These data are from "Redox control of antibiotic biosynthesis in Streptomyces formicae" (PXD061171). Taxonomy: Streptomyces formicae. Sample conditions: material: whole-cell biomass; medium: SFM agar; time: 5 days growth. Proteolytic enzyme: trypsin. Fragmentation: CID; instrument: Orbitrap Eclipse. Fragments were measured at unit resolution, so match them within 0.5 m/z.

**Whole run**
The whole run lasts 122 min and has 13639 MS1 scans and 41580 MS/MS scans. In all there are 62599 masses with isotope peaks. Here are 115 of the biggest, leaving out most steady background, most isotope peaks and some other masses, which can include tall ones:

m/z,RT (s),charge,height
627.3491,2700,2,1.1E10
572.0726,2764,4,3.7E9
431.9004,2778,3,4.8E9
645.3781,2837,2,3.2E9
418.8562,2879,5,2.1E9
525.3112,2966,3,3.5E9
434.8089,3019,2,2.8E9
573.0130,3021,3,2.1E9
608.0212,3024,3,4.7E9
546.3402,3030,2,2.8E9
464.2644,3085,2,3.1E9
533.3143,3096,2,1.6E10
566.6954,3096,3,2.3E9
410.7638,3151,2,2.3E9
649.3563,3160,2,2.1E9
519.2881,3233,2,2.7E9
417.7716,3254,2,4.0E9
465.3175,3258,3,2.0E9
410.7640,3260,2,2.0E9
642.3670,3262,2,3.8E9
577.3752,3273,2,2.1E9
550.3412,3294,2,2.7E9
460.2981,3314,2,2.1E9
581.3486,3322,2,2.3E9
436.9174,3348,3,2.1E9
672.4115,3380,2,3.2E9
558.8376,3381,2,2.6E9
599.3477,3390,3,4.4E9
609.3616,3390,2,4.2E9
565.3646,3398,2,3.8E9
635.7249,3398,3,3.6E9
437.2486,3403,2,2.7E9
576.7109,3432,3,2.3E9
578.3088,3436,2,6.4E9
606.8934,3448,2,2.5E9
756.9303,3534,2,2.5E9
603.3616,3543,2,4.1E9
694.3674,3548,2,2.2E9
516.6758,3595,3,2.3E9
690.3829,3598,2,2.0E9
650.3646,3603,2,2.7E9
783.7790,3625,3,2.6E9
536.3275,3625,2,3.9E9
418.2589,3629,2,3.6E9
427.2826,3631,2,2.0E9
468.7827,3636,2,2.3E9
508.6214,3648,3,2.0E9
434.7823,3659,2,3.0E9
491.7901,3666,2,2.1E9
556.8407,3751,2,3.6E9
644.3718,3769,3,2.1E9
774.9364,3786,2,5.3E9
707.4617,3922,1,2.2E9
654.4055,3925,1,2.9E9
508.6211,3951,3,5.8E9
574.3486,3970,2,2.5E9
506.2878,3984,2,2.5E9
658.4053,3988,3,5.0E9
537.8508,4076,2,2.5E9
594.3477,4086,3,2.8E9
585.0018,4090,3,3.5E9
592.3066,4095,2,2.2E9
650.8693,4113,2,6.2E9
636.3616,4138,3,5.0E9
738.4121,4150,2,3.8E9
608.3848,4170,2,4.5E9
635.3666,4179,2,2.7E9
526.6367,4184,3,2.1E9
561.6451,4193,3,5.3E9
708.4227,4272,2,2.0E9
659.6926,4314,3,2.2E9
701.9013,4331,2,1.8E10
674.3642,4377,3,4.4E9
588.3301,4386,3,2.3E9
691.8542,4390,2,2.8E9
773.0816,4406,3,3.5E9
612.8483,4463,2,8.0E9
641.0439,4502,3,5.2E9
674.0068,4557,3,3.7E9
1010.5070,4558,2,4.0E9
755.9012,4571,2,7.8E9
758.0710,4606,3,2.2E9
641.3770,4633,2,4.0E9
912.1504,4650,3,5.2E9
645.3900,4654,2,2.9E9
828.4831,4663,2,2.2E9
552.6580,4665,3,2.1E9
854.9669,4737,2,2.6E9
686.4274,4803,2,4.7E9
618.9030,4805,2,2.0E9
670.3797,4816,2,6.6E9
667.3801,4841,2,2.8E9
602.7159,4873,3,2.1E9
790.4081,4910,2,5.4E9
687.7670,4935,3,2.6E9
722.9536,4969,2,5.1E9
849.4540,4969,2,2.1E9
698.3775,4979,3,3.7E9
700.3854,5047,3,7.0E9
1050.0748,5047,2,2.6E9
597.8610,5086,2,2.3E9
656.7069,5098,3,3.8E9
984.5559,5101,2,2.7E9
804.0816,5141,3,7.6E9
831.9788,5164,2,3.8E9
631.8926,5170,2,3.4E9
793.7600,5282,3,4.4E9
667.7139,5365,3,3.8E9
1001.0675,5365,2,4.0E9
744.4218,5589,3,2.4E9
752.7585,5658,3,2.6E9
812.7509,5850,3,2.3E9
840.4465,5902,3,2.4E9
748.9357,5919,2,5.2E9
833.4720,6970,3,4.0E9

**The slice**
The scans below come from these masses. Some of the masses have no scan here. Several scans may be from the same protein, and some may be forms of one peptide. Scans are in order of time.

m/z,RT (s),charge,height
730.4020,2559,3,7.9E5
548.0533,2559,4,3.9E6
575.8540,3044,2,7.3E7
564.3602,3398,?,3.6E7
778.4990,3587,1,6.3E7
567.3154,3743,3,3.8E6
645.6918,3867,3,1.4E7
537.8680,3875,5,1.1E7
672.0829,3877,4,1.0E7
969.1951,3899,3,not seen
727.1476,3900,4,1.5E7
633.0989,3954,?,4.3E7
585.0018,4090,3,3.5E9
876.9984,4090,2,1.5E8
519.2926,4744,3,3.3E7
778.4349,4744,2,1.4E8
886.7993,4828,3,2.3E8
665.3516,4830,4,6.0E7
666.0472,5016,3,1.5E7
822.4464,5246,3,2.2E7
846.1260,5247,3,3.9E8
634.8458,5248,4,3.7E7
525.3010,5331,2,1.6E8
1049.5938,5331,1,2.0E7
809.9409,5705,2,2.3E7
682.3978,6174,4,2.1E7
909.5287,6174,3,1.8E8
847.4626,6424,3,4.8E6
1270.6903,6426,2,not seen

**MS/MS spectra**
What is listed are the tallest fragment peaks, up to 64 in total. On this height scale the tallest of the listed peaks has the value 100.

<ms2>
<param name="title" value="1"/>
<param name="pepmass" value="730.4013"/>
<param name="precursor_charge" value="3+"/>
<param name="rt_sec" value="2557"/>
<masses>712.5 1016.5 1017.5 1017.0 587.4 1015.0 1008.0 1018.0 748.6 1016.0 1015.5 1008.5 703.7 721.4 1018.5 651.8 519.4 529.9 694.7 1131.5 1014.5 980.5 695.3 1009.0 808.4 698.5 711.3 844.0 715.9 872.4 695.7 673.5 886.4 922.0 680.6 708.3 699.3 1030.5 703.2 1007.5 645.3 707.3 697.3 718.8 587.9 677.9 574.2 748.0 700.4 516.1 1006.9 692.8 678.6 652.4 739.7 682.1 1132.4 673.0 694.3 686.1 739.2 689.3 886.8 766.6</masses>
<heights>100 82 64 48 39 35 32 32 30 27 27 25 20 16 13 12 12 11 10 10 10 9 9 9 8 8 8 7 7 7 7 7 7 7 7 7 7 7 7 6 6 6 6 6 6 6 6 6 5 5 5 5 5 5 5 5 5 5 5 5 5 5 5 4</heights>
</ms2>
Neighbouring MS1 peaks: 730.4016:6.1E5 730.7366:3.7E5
Call: (+304.21)-LK(+304.21)AHDEQNAAGVGDR [0.99]
Source protein: Small ribosomal subunit protein uS17 (rpsQ, A0ABY3WGD2)
Peaks accounted for:
529.9  b4(2+)
574.2  y6
587.4  b5(2+)
645.3  y7
651.8  b6(2+)
808.4  b9(2+)
886.4  y14(2+)
1008.0  b14(2+)
1016.5  y10
1131.5  y11
1132.4  y11 isotope

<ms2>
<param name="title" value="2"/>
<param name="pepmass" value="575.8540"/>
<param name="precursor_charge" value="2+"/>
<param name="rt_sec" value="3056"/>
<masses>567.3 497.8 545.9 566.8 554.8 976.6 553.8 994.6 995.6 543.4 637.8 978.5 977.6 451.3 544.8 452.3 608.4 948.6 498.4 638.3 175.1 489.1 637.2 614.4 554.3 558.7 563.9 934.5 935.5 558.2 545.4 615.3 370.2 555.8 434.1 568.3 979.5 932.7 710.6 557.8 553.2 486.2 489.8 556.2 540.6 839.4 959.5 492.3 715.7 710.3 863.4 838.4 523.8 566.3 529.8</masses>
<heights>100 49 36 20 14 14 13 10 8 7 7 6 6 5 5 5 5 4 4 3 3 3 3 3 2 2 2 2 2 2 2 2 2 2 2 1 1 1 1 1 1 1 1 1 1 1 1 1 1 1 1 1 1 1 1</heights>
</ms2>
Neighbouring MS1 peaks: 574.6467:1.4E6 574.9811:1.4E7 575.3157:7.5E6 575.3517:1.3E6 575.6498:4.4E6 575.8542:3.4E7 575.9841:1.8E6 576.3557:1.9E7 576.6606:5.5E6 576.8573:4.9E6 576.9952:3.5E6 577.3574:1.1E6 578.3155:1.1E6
Call: (+304.21)-FRGPTIR [0.90]
Source protein: Monooxygenase (KY5_6676, A0A291QJQ1)
Peaks accounted for:
175.1  y1
452.3  b1
543.4  y5
566.8  precursor-H2O(2+)
608.4  b2
948.6  a6
976.6  b6
977.6  b6 isotope

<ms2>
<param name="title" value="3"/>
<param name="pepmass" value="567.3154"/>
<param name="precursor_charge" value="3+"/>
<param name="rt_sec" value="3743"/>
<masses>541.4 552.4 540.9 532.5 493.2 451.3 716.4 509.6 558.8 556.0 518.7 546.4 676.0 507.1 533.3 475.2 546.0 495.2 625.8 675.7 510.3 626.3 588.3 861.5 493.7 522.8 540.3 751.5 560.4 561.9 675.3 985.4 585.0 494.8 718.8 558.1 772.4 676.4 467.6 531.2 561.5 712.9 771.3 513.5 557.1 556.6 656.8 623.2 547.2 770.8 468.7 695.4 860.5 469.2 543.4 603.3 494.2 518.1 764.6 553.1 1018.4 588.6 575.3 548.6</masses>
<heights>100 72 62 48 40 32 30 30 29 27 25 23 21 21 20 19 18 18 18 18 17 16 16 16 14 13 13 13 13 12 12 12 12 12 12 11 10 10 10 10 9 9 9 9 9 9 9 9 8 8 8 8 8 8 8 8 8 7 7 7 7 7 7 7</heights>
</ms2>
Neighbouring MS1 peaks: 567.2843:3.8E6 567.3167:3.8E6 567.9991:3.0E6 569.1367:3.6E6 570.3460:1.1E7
Call: no reliable match

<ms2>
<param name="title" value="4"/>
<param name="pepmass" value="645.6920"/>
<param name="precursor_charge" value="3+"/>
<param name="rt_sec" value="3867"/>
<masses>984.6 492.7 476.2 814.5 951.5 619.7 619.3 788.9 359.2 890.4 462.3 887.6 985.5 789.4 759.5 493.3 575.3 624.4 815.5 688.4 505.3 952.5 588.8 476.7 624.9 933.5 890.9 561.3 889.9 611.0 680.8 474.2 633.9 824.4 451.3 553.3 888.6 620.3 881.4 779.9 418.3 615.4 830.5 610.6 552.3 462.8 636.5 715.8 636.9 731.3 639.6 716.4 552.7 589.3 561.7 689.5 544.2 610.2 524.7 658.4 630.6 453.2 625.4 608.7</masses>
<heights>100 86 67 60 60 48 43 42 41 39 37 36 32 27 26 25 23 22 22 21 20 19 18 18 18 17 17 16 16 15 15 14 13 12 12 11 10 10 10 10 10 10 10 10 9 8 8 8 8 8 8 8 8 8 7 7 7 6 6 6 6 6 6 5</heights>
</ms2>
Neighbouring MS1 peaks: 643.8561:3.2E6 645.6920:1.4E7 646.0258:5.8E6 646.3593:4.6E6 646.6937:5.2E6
Call: (+304.21)-LSPPDHPGAALTDALR [0.99]
Source protein: Monooxygenase (KY5_6676, A0A291QJQ1)
Peaks accounted for:
359.2  y3
418.3  b1
474.2  y4
476.2  b6(2+)
492.7  y10(2+)
505.3  b2
524.7  b7(2+)
553.3  b8(2+)
561.3  y11(2+)
575.3  y5
588.8  b9(2+)
615.4  b10-H2O(2+)
619.3  y12(2+)
624.4  b10(2+)
658.4  y13-H2O(2+)
680.8  b11(2+)
688.4  y6
689.5  y6 isotope
715.8  y14(2+)
731.3  b12(2+)
759.5  y7
779.9  b13-H2O(2+)
788.9  b13(2+)
814.5  b5
815.5  b5 isotope
824.4  b14(2+)
830.5  y8
887.6  y9
888.6  y9 isotope
933.5  b6-H2O
951.5  b6
952.5  b6 isotope
984.6  y10
985.5  y10 isotope

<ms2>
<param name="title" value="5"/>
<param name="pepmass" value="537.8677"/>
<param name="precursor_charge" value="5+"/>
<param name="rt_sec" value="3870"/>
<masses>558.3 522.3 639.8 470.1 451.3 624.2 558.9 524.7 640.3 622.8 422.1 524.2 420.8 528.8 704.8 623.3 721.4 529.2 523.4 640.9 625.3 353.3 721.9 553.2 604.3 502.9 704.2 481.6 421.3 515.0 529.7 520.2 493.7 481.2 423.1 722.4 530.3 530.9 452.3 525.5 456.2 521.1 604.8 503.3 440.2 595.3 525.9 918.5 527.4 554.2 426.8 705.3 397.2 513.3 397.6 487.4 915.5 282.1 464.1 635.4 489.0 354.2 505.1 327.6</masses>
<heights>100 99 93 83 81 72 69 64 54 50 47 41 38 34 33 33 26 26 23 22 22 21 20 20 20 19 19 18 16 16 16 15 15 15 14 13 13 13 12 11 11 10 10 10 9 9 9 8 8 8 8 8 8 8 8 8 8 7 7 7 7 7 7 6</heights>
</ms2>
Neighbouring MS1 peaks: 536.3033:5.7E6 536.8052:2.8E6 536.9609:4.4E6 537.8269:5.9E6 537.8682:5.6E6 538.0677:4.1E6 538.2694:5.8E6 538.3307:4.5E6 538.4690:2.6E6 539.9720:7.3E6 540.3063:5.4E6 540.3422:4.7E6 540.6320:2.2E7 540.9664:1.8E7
Call: (+304.21)-HREDYTTAYEGFAWPRPER [0.98]
Source protein: Acetyl-coenzyme A synthetase (KY5_6513, A0A291QII7)
Peaks accounted for:
327.6  y5(2+)
420.8  y6(2+)
422.1  b4(2+)
470.1  y11(3+)
503.3  b5(2+)
558.3  y9(2+)
604.3  b7(2+)
622.8  y10(2+)
639.8  b8(2+)
704.8  y11(2+)
721.4  b9(2+)

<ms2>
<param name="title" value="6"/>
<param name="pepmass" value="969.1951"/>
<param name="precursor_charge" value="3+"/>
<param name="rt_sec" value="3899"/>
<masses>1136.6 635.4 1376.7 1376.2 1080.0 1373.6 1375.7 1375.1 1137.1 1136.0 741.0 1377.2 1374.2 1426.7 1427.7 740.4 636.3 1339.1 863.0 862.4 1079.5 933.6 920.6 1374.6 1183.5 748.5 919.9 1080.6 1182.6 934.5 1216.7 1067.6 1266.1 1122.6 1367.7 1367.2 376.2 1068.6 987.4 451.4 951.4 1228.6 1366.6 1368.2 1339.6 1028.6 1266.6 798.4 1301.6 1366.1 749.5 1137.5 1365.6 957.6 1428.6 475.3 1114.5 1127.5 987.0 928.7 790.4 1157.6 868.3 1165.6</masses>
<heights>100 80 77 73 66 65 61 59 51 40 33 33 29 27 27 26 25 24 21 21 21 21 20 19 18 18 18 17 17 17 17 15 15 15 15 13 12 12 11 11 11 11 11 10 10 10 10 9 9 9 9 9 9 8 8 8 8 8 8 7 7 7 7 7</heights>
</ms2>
Call: (+304.21)-AVTQFTDDEDNK(+304.21)GQLPSK(+304.21) [0.99]
Source protein: Leucine-binding protein domain-containing protein (KY5_6467c, A0A291QJ66)
Peaks accounted for:
376.2  b1
451.4  y1
475.3  b2
635.4  y3
636.3  y3 isotope
740.4  y8(2+)
748.5  y4
749.5  y4 isotope
798.4  y9(2+)
863.0  y10(2+)
919.9  y11(2+)
933.6  y6
987.4  b12(2+)
1067.6  b7
1068.6  b7 isotope
1080.0  b14(2+)
1136.6  b15(2+)
1182.6  b8
1228.6  b17(2+)
1266.1  y17(2+)
1366.1  y7
1426.7  b10
1427.7  b10 isotope

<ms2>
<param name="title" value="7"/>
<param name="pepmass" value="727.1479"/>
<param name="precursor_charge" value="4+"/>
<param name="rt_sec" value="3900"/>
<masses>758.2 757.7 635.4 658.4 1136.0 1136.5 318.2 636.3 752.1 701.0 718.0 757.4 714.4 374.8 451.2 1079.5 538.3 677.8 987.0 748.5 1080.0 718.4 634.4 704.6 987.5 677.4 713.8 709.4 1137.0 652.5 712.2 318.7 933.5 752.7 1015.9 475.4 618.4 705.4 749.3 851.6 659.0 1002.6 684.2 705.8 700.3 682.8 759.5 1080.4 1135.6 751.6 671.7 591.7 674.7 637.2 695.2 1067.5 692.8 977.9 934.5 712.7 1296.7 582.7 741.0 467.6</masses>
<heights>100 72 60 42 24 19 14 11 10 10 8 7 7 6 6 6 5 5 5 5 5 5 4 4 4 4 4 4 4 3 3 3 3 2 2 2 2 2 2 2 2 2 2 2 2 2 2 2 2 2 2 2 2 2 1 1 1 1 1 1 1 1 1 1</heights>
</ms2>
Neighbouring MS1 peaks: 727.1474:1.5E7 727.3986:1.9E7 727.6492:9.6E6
The same neutral mass as scan 6, at another charge and at about the same time. Recurring here: that scan's b2, b12(2+), y1, y3, y4 and y6.
Call: (+304.21)-AVTQFTDDEDNK(+304.21)GQLPSK(+304.21) [0.99]
Source protein: Leucine-binding protein domain-containing protein (KY5_6467c, A0A291QJ66)
Peaks accounted for:
318.2  y3(2+)
374.8  y4(2+)
451.2  y1
475.4  b2
538.3  y2
618.4  y3-NH3
635.4  y3
636.3  y3 isotope
713.8  b10(2+)
748.5  y4
933.5  y6
987.0  b12(2+)
1079.5  b14(2+)
1136.0  b15(2+)

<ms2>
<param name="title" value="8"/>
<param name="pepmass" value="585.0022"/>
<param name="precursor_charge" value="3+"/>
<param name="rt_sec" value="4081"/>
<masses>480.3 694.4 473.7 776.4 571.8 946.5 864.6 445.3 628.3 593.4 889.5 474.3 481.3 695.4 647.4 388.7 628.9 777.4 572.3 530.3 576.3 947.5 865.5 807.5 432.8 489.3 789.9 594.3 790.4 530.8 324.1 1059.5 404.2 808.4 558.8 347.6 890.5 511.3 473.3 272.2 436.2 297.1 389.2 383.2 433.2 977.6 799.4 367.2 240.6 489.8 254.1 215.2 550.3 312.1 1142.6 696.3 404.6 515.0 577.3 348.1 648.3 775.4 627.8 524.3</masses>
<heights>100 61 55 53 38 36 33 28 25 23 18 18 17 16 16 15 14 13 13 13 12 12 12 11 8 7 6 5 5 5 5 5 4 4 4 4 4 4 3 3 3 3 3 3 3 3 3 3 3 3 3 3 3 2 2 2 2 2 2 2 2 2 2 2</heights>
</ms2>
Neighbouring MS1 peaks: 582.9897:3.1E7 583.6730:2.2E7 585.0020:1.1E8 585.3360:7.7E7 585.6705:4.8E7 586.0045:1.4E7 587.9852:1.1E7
Call: (+304.21)-EAAAELGITLPAHR [0.99]
Source protein: Monooxygenase (KY5_6676, A0A291QJQ1)
Peaks accounted for:
240.6  y4(2+)
297.1  y5(2+)
312.1  y2
383.2  y3
388.7  b5(2+)
404.2  y7(2+)
432.8  y8(2+)
445.3  b6(2+)
473.7  b7(2+)
480.3  y4
481.3  y4 isotope
489.3  y9(2+)
530.3  b8(2+)
571.8  b9-H2O(2+)
576.3  b3
577.3  b3 isotope
593.4  y5
594.3  y5 isotope
628.3  b10-H2O(2+)
647.4  b4
648.3  b4 isotope
694.4  y6
695.4  y6 isotope
776.4  b5
777.4  b5 isotope
789.9  b13(2+)
807.5  y7
808.4  y7 isotope
864.6  y8
865.5  y8 isotope
889.5  b6
890.5  b6 isotope
946.5  b7
947.5  b7 isotope
977.6  y9
1059.5  b8

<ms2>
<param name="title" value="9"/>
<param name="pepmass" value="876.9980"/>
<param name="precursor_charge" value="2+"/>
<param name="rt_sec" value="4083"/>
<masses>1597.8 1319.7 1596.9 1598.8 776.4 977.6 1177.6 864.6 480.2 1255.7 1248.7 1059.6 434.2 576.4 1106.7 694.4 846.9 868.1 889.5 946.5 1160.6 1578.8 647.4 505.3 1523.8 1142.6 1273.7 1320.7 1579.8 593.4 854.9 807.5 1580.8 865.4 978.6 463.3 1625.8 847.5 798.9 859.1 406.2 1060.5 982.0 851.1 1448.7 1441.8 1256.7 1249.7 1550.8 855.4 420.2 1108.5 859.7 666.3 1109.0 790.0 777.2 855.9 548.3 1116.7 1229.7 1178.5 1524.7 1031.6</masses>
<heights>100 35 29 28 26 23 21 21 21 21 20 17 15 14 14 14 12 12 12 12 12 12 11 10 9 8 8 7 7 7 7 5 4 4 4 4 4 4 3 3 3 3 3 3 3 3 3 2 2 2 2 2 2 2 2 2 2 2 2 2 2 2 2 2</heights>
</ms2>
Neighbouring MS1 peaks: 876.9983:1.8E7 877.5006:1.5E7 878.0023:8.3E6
The same neutral mass as scan 8, at another charge and at about the same time. The peaks in common include scan 8's b7, b8, y4, y5, y6, y7, y8 and y9.
Call: (+304.21)-EAAAELGITLPAHR [0.99]
Source protein: Monooxygenase (KY5_6676, A0A291QJQ1)
Peaks accounted for:
406.2  a1
434.2  b1
463.3  y4-NH3
480.2  y4
505.3  b2
548.3  a3
576.4  b3
593.4  y5
647.4  b4
694.4  y6
776.4  b5
777.2  b5 isotope
807.5  y7
847.5  y8-NH3
864.6  y8
865.4  y8 isotope
868.1  precursor-H2O(2+)
889.5  b6
946.5  b7
977.6  y9
978.6  y9 isotope
1059.6  b8
1060.5  b8 isotope
1106.7  y10
1142.6  b9-H2O
1160.6  b9
1177.6  y11
1178.5  y11 isotope
1248.7  y12
1249.7  y12 isotope
1255.7  b10-H2O
1256.7  b10-H2O isotope
1273.7  b10
1319.7  y13
1320.7  y13 isotope
1441.8  b12
1550.8  a13
1578.8  b13
1579.8  b13 isotope

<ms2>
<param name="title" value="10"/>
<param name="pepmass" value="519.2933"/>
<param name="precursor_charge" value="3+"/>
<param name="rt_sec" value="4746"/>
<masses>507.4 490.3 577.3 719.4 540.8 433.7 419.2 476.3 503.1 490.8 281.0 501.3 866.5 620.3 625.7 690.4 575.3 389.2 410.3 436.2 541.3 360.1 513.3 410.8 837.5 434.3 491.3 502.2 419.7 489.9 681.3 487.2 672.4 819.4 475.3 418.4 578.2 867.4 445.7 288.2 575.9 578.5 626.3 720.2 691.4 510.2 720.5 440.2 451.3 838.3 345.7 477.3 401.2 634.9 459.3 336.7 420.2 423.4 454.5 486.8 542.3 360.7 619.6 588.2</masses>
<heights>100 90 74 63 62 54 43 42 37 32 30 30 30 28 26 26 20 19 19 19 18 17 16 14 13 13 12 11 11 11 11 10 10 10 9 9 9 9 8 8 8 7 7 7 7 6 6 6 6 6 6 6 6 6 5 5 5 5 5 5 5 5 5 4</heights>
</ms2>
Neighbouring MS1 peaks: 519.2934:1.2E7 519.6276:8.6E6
Call: (+304.21)-ADEVFLTSTLR [0.99]
Source protein: aminodeoxychorismate lyase (KY5_1331c, A0A291Q3R9)
Peaks accounted for:
288.2  y2
345.7  y6(2+)
389.2  y3
419.2  y7(2+)
433.7  b5(2+)
459.3  y4-NH3
476.3  y4
477.3  y4 isotope
490.3  b6(2+)
513.3  precursor-H2O(3+)
540.8  b7(2+)
575.3  b8-H2O(2+)
577.3  y5
578.2  y5 isotope
620.3  b3
634.9  b9(2+)
672.4  y6-H2O
690.4  y6
691.4  y6 isotope
719.4  b4
720.2  b4 isotope
837.5  y7
838.3  y7 isotope
866.5  b5
867.4  b5 isotope

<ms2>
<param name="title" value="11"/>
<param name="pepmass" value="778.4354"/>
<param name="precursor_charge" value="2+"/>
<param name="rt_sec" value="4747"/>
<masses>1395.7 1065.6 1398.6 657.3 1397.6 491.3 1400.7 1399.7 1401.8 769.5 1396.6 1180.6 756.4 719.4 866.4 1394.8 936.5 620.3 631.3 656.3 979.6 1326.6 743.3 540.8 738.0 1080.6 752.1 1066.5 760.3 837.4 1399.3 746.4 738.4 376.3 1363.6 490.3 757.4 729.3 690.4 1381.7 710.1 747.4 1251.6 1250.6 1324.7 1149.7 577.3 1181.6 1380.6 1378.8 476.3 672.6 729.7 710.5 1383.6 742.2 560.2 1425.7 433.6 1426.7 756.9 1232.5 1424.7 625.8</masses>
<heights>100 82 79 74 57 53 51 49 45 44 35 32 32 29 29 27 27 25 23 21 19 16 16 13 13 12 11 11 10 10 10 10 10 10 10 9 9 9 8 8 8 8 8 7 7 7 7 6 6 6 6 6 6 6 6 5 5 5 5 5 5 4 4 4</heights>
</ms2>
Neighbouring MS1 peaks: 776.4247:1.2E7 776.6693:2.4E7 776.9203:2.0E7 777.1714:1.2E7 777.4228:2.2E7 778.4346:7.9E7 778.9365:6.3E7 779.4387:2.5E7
Same neutral mass as scan 10, at another charge and at about the same time. The peaks in common include scan 10's b3, b4, b5, y4, y5, y6 and y7.
Call: (+304.21)-ADEVFLTSTLR [0.99]
Source protein: aminodeoxychorismate lyase (KY5_1331c, A0A291Q3R9)
Peaks accounted for:
376.3  b1
476.3  y4
491.3  b2
560.2  y5-NH3
577.3  y5
620.3  b3
690.4  y6
719.4  b4
769.5  precursor-H2O(2+)
837.4  y7
866.4  b5
936.5  y8
979.6  b6
1065.6  y9
1066.5  y9 isotope
1080.6  b7
1149.7  b8-H2O
1180.6  y10
1181.6  y10 isotope
1250.6  b9-H2O
1251.6  b9-NH3
1363.6  b10-H2O
1381.7  b10

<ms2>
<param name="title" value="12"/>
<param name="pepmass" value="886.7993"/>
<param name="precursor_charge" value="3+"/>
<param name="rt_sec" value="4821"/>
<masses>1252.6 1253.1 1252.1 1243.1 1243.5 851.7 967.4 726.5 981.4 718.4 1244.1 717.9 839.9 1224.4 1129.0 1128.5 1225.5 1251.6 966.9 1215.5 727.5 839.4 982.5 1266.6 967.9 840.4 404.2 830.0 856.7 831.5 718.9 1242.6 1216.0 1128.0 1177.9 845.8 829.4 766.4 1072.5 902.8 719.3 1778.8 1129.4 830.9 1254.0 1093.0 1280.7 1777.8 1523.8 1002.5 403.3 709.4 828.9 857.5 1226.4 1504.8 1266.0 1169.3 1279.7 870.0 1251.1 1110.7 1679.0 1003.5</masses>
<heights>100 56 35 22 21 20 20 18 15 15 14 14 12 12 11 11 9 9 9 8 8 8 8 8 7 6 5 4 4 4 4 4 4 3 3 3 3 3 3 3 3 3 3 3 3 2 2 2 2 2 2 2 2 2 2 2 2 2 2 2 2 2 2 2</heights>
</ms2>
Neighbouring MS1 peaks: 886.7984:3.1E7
Call: (+304.21)-VAC(+57.02)AC(+57.02)DQDK(+304.21)FEPLLLDR [0.99]
Source protein: Monooxygenase (KY5_6676, A0A291QJQ1)
Peaks accounted for:
403.3  y3
404.2  b1
718.4  y9(2+)
726.5  y6
727.5  y6 isotope
828.9  b9(2+)
839.9  y11(2+)
902.8  b10(2+)
967.4  b11(2+)
981.4  b6
982.5  b6 isotope
1002.5  y8
1003.5  y8 isotope
1128.0  y16(2+)
1129.0  b14(2+)
1224.4  b8
1225.5  b8 isotope
1243.1  b16(2+)

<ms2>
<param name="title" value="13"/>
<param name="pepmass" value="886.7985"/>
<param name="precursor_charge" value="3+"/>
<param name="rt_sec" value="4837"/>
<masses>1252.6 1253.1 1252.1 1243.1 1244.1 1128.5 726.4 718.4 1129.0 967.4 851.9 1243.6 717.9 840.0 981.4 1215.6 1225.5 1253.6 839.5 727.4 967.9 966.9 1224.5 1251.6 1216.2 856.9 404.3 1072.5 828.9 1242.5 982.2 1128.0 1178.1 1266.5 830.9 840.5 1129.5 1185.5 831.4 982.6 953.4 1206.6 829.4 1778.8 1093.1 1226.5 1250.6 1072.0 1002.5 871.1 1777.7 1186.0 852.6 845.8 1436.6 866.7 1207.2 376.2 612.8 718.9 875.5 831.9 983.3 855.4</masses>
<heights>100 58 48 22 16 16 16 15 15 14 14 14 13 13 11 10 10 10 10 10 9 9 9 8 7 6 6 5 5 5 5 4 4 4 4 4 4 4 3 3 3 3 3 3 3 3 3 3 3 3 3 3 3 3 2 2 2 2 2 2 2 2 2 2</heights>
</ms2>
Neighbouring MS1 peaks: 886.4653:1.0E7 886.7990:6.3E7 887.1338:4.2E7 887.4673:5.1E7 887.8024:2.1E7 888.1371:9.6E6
Same precursor as scan 12 and at about the same time. Shared peaks include scan 12's b11(2+), b14(2+), b16(2+), y6, y8, y9(2+), y11(2+) and y16(2+).
Call: (+304.21)-VAC(+57.02)AC(+57.02)DQDK(+304.21)FEPLLLDR [0.99]
Source protein: Monooxygenase (KY5_6676, A0A291QJQ1)
Peaks accounted for:
376.2  a1
404.3  b1
612.8  b8(2+)
718.4  y9(2+)
726.4  y6
828.9  b9(2+)
840.0  y11(2+)
855.4  y7
953.4  a6
967.4  b11(2+)
967.9  y13-H2O(2+)
981.4  b6
982.2  b6 isotope
1002.5  y8
1072.0  b13(2+)
1128.0  y16(2+)
1129.0  b14(2+)
1206.6  b8-H2O
1224.5  b8
1243.1  b16(2+)

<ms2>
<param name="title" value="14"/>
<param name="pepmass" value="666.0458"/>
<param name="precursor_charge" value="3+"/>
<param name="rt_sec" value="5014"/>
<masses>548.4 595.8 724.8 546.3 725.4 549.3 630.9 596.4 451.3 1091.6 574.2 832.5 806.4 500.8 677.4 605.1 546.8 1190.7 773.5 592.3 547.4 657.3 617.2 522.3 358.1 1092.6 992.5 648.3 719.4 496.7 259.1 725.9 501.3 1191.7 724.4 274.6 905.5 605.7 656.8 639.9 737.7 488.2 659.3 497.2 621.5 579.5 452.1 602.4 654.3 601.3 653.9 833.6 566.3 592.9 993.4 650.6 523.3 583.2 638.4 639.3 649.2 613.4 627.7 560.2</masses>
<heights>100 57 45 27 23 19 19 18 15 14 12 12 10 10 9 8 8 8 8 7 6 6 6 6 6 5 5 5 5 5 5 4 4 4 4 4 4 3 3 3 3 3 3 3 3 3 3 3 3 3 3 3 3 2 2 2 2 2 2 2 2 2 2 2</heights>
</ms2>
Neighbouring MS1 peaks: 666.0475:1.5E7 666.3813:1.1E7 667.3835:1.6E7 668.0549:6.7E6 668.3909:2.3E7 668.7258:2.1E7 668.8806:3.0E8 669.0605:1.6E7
Call: (+304.21)-DLSVIC(+57.02)VVEEPK(+304.21) [0.99]
Source protein: Recombination protein RecR (recR, A0A291QCF3)
Peaks accounted for:
451.3  y1
546.3  b7(2+)
548.4  y2
549.3  y2 isotope
592.3  a3
595.8  b8(2+)
602.4  b3-H2O
677.4  y3
719.4  b4
724.8  b10(2+)
773.5  b11(2+)
806.4  y4
832.5  b5
833.6  b5 isotope
905.5  y5
992.5  b6
993.4  b6 isotope
1091.6  b7
1092.6  b7 isotope
1190.7  b8
1191.7  b8 isotope

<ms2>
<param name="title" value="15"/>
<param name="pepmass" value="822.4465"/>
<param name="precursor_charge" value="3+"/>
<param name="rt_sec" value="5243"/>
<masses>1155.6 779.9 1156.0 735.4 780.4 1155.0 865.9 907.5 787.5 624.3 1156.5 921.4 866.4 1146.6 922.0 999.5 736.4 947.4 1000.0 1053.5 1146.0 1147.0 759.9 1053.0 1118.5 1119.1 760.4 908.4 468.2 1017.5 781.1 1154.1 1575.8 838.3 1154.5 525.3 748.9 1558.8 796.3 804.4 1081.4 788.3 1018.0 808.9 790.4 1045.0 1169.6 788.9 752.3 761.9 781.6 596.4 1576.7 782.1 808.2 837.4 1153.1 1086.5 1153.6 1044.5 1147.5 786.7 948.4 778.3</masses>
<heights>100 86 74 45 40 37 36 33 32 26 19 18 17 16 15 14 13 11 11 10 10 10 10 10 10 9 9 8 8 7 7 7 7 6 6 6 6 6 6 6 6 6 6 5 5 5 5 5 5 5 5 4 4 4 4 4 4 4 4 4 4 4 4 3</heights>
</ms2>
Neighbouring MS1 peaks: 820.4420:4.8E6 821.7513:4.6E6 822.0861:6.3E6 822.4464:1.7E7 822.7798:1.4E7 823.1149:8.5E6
Call: (+304.21)-YGVPADGATLIRPDGFVAWR [0.99]
Source protein: Monooxygenase (KY5_6676, A0A291QJQ1)
Peaks accounted for:
468.2  b1
525.3  b2
596.4  a3
624.3  b3
735.4  y6
736.4  y6 isotope
759.9  b12(2+)
779.9  y14(2+)
837.4  y15(2+)
865.9  b14(2+)
907.5  b6
908.4  b6 isotope
921.4  y17(2+)
947.4  y8
948.4  y8 isotope
999.5  y19(2+)
1053.5  b18(2+)
1086.5  y9-NH3
1118.5  b9-H2O
1146.6  b19(2+)
1558.8  y14

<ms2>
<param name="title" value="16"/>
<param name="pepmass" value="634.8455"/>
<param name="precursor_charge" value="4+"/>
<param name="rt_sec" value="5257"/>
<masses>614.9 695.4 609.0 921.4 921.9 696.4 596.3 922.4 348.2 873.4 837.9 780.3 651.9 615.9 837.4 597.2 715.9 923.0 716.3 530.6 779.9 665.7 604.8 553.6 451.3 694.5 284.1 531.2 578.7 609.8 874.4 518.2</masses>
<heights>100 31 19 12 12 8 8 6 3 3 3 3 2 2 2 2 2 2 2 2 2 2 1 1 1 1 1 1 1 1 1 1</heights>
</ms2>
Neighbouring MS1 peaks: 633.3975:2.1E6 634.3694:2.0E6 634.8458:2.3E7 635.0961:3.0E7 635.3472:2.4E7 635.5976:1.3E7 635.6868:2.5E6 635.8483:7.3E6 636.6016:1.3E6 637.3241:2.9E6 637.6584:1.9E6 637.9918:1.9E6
Against scan 15, the neutral mass is about 71.04 Da heavier. The peaks in common include scan 15's y14(2+) and y15(2+). Moved by the same mass: scan 15's b2 to 596.3 (b3 here), b3 to 695.4 (b4 here).
Call: (+304.21)-AYGVPADGATLIRPDGFVAWR [0.90]
Source protein: Monooxygenase (KY5_6676, A0A291QJQ1)
Peaks accounted for:
596.3  b3
597.2  b3 isotope
609.0  y10(2+)
614.9  y17(3+)
651.9  b11-H2O(2+)
695.4  b4
696.4  b4 isotope
780.3  y14(2+)
837.9  y15(2+)
873.4  y16(2+)
921.9  y17(2+)

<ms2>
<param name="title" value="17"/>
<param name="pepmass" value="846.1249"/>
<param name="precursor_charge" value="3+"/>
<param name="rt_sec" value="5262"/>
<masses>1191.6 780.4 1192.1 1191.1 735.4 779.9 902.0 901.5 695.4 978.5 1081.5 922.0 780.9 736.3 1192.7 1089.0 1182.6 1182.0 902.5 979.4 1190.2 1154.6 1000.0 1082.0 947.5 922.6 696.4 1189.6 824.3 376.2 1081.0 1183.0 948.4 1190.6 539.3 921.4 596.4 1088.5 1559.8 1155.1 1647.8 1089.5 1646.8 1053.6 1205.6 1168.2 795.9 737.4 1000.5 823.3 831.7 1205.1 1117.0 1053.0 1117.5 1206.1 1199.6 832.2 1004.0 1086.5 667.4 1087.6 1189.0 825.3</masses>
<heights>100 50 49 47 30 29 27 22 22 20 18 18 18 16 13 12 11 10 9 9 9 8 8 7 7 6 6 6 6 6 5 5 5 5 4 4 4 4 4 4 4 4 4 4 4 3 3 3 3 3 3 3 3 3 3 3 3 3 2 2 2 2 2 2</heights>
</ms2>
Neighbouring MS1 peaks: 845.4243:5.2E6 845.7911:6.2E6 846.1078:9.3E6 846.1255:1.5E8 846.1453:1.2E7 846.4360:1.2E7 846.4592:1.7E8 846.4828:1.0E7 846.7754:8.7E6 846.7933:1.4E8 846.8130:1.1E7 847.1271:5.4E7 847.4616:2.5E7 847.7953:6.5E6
Same neutral mass as scan 16, at another charge and at about the same time. The peaks in common include scan 16's b3, b4, y14(2+) and y17(2+).
Call: (+304.21)-AYGVPADGATLIRPDGFVAWR [0.99]
Source protein: Monooxygenase (KY5_6676, A0A291QJQ1)
Peaks accounted for:
376.2  b1
539.3  b2
596.4  b3
695.4  b4
696.4  b4 isotope
735.4  y6
736.3  y6 isotope
780.4  y14(2+)
902.0  b15(2+)
922.0  y17(2+)
947.5  y8
948.4  y8 isotope
978.5  b7
979.4  b7 isotope
1053.0  b18(2+)
1081.5  y20(2+)
1086.5  y9-NH3
1089.0  b19(2+)
1182.0  b20(2+)
1189.6  b10-H2O
1199.6  y10-NH3

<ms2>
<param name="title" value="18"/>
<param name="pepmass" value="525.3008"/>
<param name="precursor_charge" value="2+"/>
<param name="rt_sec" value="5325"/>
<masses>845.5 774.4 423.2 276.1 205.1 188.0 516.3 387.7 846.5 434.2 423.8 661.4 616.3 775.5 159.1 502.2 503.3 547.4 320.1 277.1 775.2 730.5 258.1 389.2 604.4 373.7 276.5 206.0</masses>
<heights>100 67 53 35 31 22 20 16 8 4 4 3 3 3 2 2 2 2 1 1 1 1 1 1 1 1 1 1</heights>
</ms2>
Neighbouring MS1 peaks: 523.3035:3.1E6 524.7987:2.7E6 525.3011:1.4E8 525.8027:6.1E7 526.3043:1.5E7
Call: (+304.21)-EIGGIAW [0.99]
Source protein: Monooxygenase (KY5_6676, A0A291QJQ1)
Peaks accounted for:
159.1  imm W
188.0  y1-NH3
205.1  y1
258.1  y2-H2O
276.1  y2
389.2  y3
434.2  b1
516.3  precursor-H2O(2+)
604.4  b3
616.3  y6
661.4  b4
774.4  b5
845.5  b6
846.5  b6 isotope

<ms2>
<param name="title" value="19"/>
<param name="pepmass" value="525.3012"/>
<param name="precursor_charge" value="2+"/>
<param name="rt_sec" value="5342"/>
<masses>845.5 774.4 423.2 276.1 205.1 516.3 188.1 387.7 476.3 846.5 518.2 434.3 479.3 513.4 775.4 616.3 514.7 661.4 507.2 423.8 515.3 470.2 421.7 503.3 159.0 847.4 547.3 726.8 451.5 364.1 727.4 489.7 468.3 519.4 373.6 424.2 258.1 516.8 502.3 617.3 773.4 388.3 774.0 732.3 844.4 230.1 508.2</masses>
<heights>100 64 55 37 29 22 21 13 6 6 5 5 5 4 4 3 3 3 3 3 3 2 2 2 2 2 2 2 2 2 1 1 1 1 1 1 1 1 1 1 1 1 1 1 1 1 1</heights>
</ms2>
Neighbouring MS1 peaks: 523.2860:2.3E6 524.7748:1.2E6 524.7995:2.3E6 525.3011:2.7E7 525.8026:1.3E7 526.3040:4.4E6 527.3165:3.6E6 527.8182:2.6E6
The same precursor as scan 18 and at about the same time. The peaks in common include that scan's b1, b4, b5, b6, y1, y2 and y6.
Call: (+304.21)-EIGGIAW [0.98]
Source protein: Monooxygenase (KY5_6676, A0A291QJQ1)
Peaks accounted for:
159.0  imm W
188.1  y1-NH3
205.1  y1
276.1  y2
434.3  b1
503.3  y5
516.3  precursor-H2O(2+)
616.3  y6
617.3  y6 isotope
661.4  b4
774.4  b5
775.4  b5 isotope
845.5  b6
846.5  b6 isotope

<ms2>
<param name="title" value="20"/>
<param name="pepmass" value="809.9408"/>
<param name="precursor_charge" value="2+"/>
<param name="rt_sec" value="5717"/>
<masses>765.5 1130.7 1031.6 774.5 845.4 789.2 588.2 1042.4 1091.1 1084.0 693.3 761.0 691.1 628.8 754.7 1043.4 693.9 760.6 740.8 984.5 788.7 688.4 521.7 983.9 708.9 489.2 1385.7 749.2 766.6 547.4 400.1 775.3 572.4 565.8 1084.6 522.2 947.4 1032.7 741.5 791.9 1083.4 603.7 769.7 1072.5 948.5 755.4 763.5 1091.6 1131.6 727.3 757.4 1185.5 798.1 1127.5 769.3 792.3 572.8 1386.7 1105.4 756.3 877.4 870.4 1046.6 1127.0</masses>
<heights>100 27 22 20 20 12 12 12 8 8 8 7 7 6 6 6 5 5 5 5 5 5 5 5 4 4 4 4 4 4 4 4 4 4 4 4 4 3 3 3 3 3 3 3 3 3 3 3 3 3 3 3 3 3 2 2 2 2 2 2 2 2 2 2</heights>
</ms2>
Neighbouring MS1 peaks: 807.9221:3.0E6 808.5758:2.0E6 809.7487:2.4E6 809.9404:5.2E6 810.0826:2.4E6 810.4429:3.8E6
Against scan 19, the neutral mass is about 569.28 Da heavier. Moved by the same mass: scan 19's y2 to 845.4 (y8 here), y5 to 1072.5 (y11 here), y6 to 1185.5 (y12 here).
Call: (+304.21)-EIGGIAWVGDNLA [0.99]
Source protein: Monooxygenase (KY5_6676, A0A291QJQ1)
Peaks accounted for:
489.2  y5
547.4  b2
588.2  y6
774.5  b5 or y7
845.4  y8
1031.6  b7
1032.7  b7 isotope
1072.5  y11
1130.7  b8
1131.6  b8 isotope
1185.5  y12

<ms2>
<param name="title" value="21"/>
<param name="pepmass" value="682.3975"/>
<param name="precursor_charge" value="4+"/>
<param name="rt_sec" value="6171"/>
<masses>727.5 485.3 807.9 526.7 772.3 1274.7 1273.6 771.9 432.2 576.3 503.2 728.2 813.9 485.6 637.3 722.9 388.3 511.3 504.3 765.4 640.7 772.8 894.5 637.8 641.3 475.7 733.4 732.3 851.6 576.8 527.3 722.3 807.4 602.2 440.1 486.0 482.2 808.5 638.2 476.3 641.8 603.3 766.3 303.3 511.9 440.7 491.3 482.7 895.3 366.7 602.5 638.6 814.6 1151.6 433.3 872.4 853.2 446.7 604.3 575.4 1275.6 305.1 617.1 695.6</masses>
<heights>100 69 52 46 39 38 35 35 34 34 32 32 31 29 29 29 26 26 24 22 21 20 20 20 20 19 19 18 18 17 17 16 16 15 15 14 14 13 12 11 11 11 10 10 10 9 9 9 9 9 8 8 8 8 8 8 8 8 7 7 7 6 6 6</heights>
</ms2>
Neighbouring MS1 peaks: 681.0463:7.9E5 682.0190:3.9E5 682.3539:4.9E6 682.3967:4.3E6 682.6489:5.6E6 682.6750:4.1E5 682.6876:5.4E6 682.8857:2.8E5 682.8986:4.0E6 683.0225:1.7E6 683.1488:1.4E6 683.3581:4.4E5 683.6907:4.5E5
Call: (+304.21)-VQAEFAAK(+304.21)PYEELIQLIR [0.90]
Source protein: Uncharacterized protein (KY5_2021, A0A291Q5P7)
Peaks accounted for:
511.3  y4-H2O or b7(2+)
575.4  a3
617.1  y13(3+)
637.3  y10(2+)
727.5  b8(2+)
732.3  b4
1273.6  y10

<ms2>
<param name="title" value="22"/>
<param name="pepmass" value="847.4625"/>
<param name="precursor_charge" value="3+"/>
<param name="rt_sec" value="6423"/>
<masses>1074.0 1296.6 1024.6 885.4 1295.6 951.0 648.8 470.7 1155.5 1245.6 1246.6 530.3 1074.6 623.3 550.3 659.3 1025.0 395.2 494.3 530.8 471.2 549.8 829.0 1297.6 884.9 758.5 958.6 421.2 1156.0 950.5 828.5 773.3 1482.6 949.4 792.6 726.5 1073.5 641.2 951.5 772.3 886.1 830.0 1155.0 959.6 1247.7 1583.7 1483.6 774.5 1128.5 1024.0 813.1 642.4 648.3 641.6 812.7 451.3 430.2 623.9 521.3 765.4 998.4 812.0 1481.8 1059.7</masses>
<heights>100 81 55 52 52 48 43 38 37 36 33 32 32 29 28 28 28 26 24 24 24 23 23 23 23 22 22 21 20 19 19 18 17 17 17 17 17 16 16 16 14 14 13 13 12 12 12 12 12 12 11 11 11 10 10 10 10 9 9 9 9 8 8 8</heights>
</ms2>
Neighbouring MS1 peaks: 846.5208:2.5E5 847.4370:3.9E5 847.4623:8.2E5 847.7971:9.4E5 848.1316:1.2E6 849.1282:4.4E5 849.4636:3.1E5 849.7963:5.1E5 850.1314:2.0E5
Call: (+304.21)-GTPVVTVTGEPAELLMFVYGR [0.99]
Source protein: Uncharacterized protein (KY5_2021, A0A291Q5P7)
Peaks accounted for:
395.2  y3
494.3  y4
530.3  b8(2+)
623.3  b10(2+) or y5-H2O
641.2  y5
648.8  y11(2+)
659.3  b4
758.5  b5
772.3  y6
828.5  b14(2+)
884.9  b15(2+)
885.4  y7
951.0  b16(2+)
958.6  b7
959.6  b7 isotope
998.4  y8
1024.6  b17(2+)
1059.7  b8
1074.0  b18(2+)
1155.5  b19(2+)
1245.6  b10
1246.6  b10 isotope
1295.6  y11
1481.8  y13

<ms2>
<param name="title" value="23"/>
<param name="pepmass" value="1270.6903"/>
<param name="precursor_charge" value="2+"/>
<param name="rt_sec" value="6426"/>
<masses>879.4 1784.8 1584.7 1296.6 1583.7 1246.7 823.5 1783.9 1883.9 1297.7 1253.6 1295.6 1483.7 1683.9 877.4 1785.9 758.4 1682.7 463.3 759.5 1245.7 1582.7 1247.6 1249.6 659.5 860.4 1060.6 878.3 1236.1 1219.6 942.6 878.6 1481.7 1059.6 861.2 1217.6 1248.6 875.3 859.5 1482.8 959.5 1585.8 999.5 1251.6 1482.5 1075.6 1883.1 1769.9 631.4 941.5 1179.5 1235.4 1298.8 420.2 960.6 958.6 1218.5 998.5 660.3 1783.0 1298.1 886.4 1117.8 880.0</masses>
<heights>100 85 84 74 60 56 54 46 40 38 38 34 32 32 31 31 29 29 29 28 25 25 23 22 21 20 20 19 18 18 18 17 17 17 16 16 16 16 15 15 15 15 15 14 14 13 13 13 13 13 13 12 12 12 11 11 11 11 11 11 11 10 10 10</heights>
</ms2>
Same neutral mass as scan 22, in a different charge state and at about the same time. Recurring here: scan 22's b4, b5, b7, b8, b10, y8, y11 and y13.
Call: (+304.21)-GTPVVTVTGEPAELLMFVYGR [0.90]
Source protein: Uncharacterized protein (KY5_2021, A0A291Q5P7)
Peaks accounted for:
463.3  b2
631.4  a4
659.5  b4
660.3  b4 isotope
758.4  b5
859.5  b6
941.5  y17(2+) or b7-NH3
958.6  b7
998.5  y8
1059.6  b8
1245.7  b10
1295.6  y11
1481.7  y13
1582.7  y14
1783.0  y16

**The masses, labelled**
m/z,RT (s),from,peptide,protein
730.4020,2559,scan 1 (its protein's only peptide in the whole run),(+304.21)-LK(+304.21)AHDEQNAAGVGDR,rpsQ (rests on one peptide)
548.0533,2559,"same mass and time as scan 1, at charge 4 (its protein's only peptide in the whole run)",(+304.21)-LK(+304.21)AHDEQNAAGVGDR,rpsQ (rests on one peptide)
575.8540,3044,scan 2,(+304.21)-FRGPTIR,Monooxygenase (A0A291QJQ1)
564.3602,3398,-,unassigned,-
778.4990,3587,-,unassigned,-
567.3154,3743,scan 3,unassigned,-
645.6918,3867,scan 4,(+304.21)-LSPPDHPGAALTDALR,Monooxygenase (A0A291QJQ1)
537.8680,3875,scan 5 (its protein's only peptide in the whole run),(+304.21)-HREDYTTAYEGFAWPRPER,Acetyl-coenzyme A synthetase (A0A291QII7) (rests on one peptide)
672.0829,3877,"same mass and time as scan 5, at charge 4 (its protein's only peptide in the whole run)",(+304.21)-HREDYTTAYEGFAWPRPER,Acetyl-coenzyme A synthetase (A0A291QII7) (rests on one peptide)
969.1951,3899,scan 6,(+304.21)-AVTQFTDDEDNK(+304.21)GQLPSK(+304.21),Leucine-binding protein domain-containing protein (A0A291QJ66)
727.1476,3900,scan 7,(+304.21)-AVTQFTDDEDNK(+304.21)GQLPSK(+304.21),Leucine-binding protein domain-containing protein (A0A291QJ66)
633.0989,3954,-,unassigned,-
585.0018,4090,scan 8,(+304.21)-EAAAELGITLPAHR,Monooxygenase (A0A291QJQ1)
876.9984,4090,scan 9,(+304.21)-EAAAELGITLPAHR,Monooxygenase (A0A291QJQ1)
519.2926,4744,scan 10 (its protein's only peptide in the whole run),(+304.21)-ADEVFLTSTLR,aminodeoxychorismate lyase (A0A291Q3R9) (rests on one peptide)
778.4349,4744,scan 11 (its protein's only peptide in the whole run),(+304.21)-ADEVFLTSTLR,aminodeoxychorismate lyase (A0A291Q3R9) (rests on one peptide)
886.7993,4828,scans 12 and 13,(+304.21)-VAC(+57.02)AC(+57.02)DQDK(+304.21)FEPLLLDR,Monooxygenase (A0A291QJQ1)
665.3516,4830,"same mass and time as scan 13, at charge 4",(+304.21)-VAC(+57.02)AC(+57.02)DQDK(+304.21)FEPLLLDR,Monooxygenase (A0A291QJQ1)
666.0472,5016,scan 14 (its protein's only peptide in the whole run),(+304.21)-DLSVIC(+57.02)VVEEPK(+304.21),recR (rests on one peptide)
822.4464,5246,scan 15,(+304.21)-YGVPADGATLIRPDGFVAWR,Monooxygenase (A0A291QJQ1)
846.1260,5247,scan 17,(+304.21)-AYGVPADGATLIRPDGFVAWR,Monooxygenase (A0A291QJQ1)
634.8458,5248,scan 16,(+304.21)-AYGVPADGATLIRPDGFVAWR,Monooxygenase (A0A291QJQ1)
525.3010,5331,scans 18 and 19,(+304.21)-EIGGIAW,Monooxygenase (A0A291QJQ1)
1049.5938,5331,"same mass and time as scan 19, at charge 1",(+304.21)-EIGGIAW,Monooxygenase (A0A291QJQ1)
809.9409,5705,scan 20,(+304.21)-EIGGIAWVGDNLA,Monooxygenase (A0A291QJQ1)
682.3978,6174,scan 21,(+304.21)-VQAEFAAK(+304.21)PYEELIQLIR,Uncharacterized protein (A0A291Q5P7)
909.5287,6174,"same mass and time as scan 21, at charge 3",(+304.21)-VQAEFAAK(+304.21)PYEELIQLIR,Uncharacterized protein (A0A291Q5P7)
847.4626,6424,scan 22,(+304.21)-GTPVVTVTGEPAELLMFVYGR,Uncharacterized protein (A0A291Q5P7)
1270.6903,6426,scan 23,(+304.21)-GTPVVTVTGEPAELLMFVYGR,Uncharacterized protein (A0A291Q5P7)

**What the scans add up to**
- Scans 2, 4, 8, 9, 12, 13, 15, 16, 17, 18, 19 and 20: 8 peptides of Monooxygenase (KY5_6676, A0A291QJQ1). These scans cover residues 45-51, 74-86, 108-124, 472-485, 505-525 and 527-542 of its 571 residues.
- Scans 21, 22 and 23: 2 peptides of Uncharacterized protein (KY5_2021, A0A291Q5P7). These scans cover residues 64-81 and 165-185 of its 211 residues.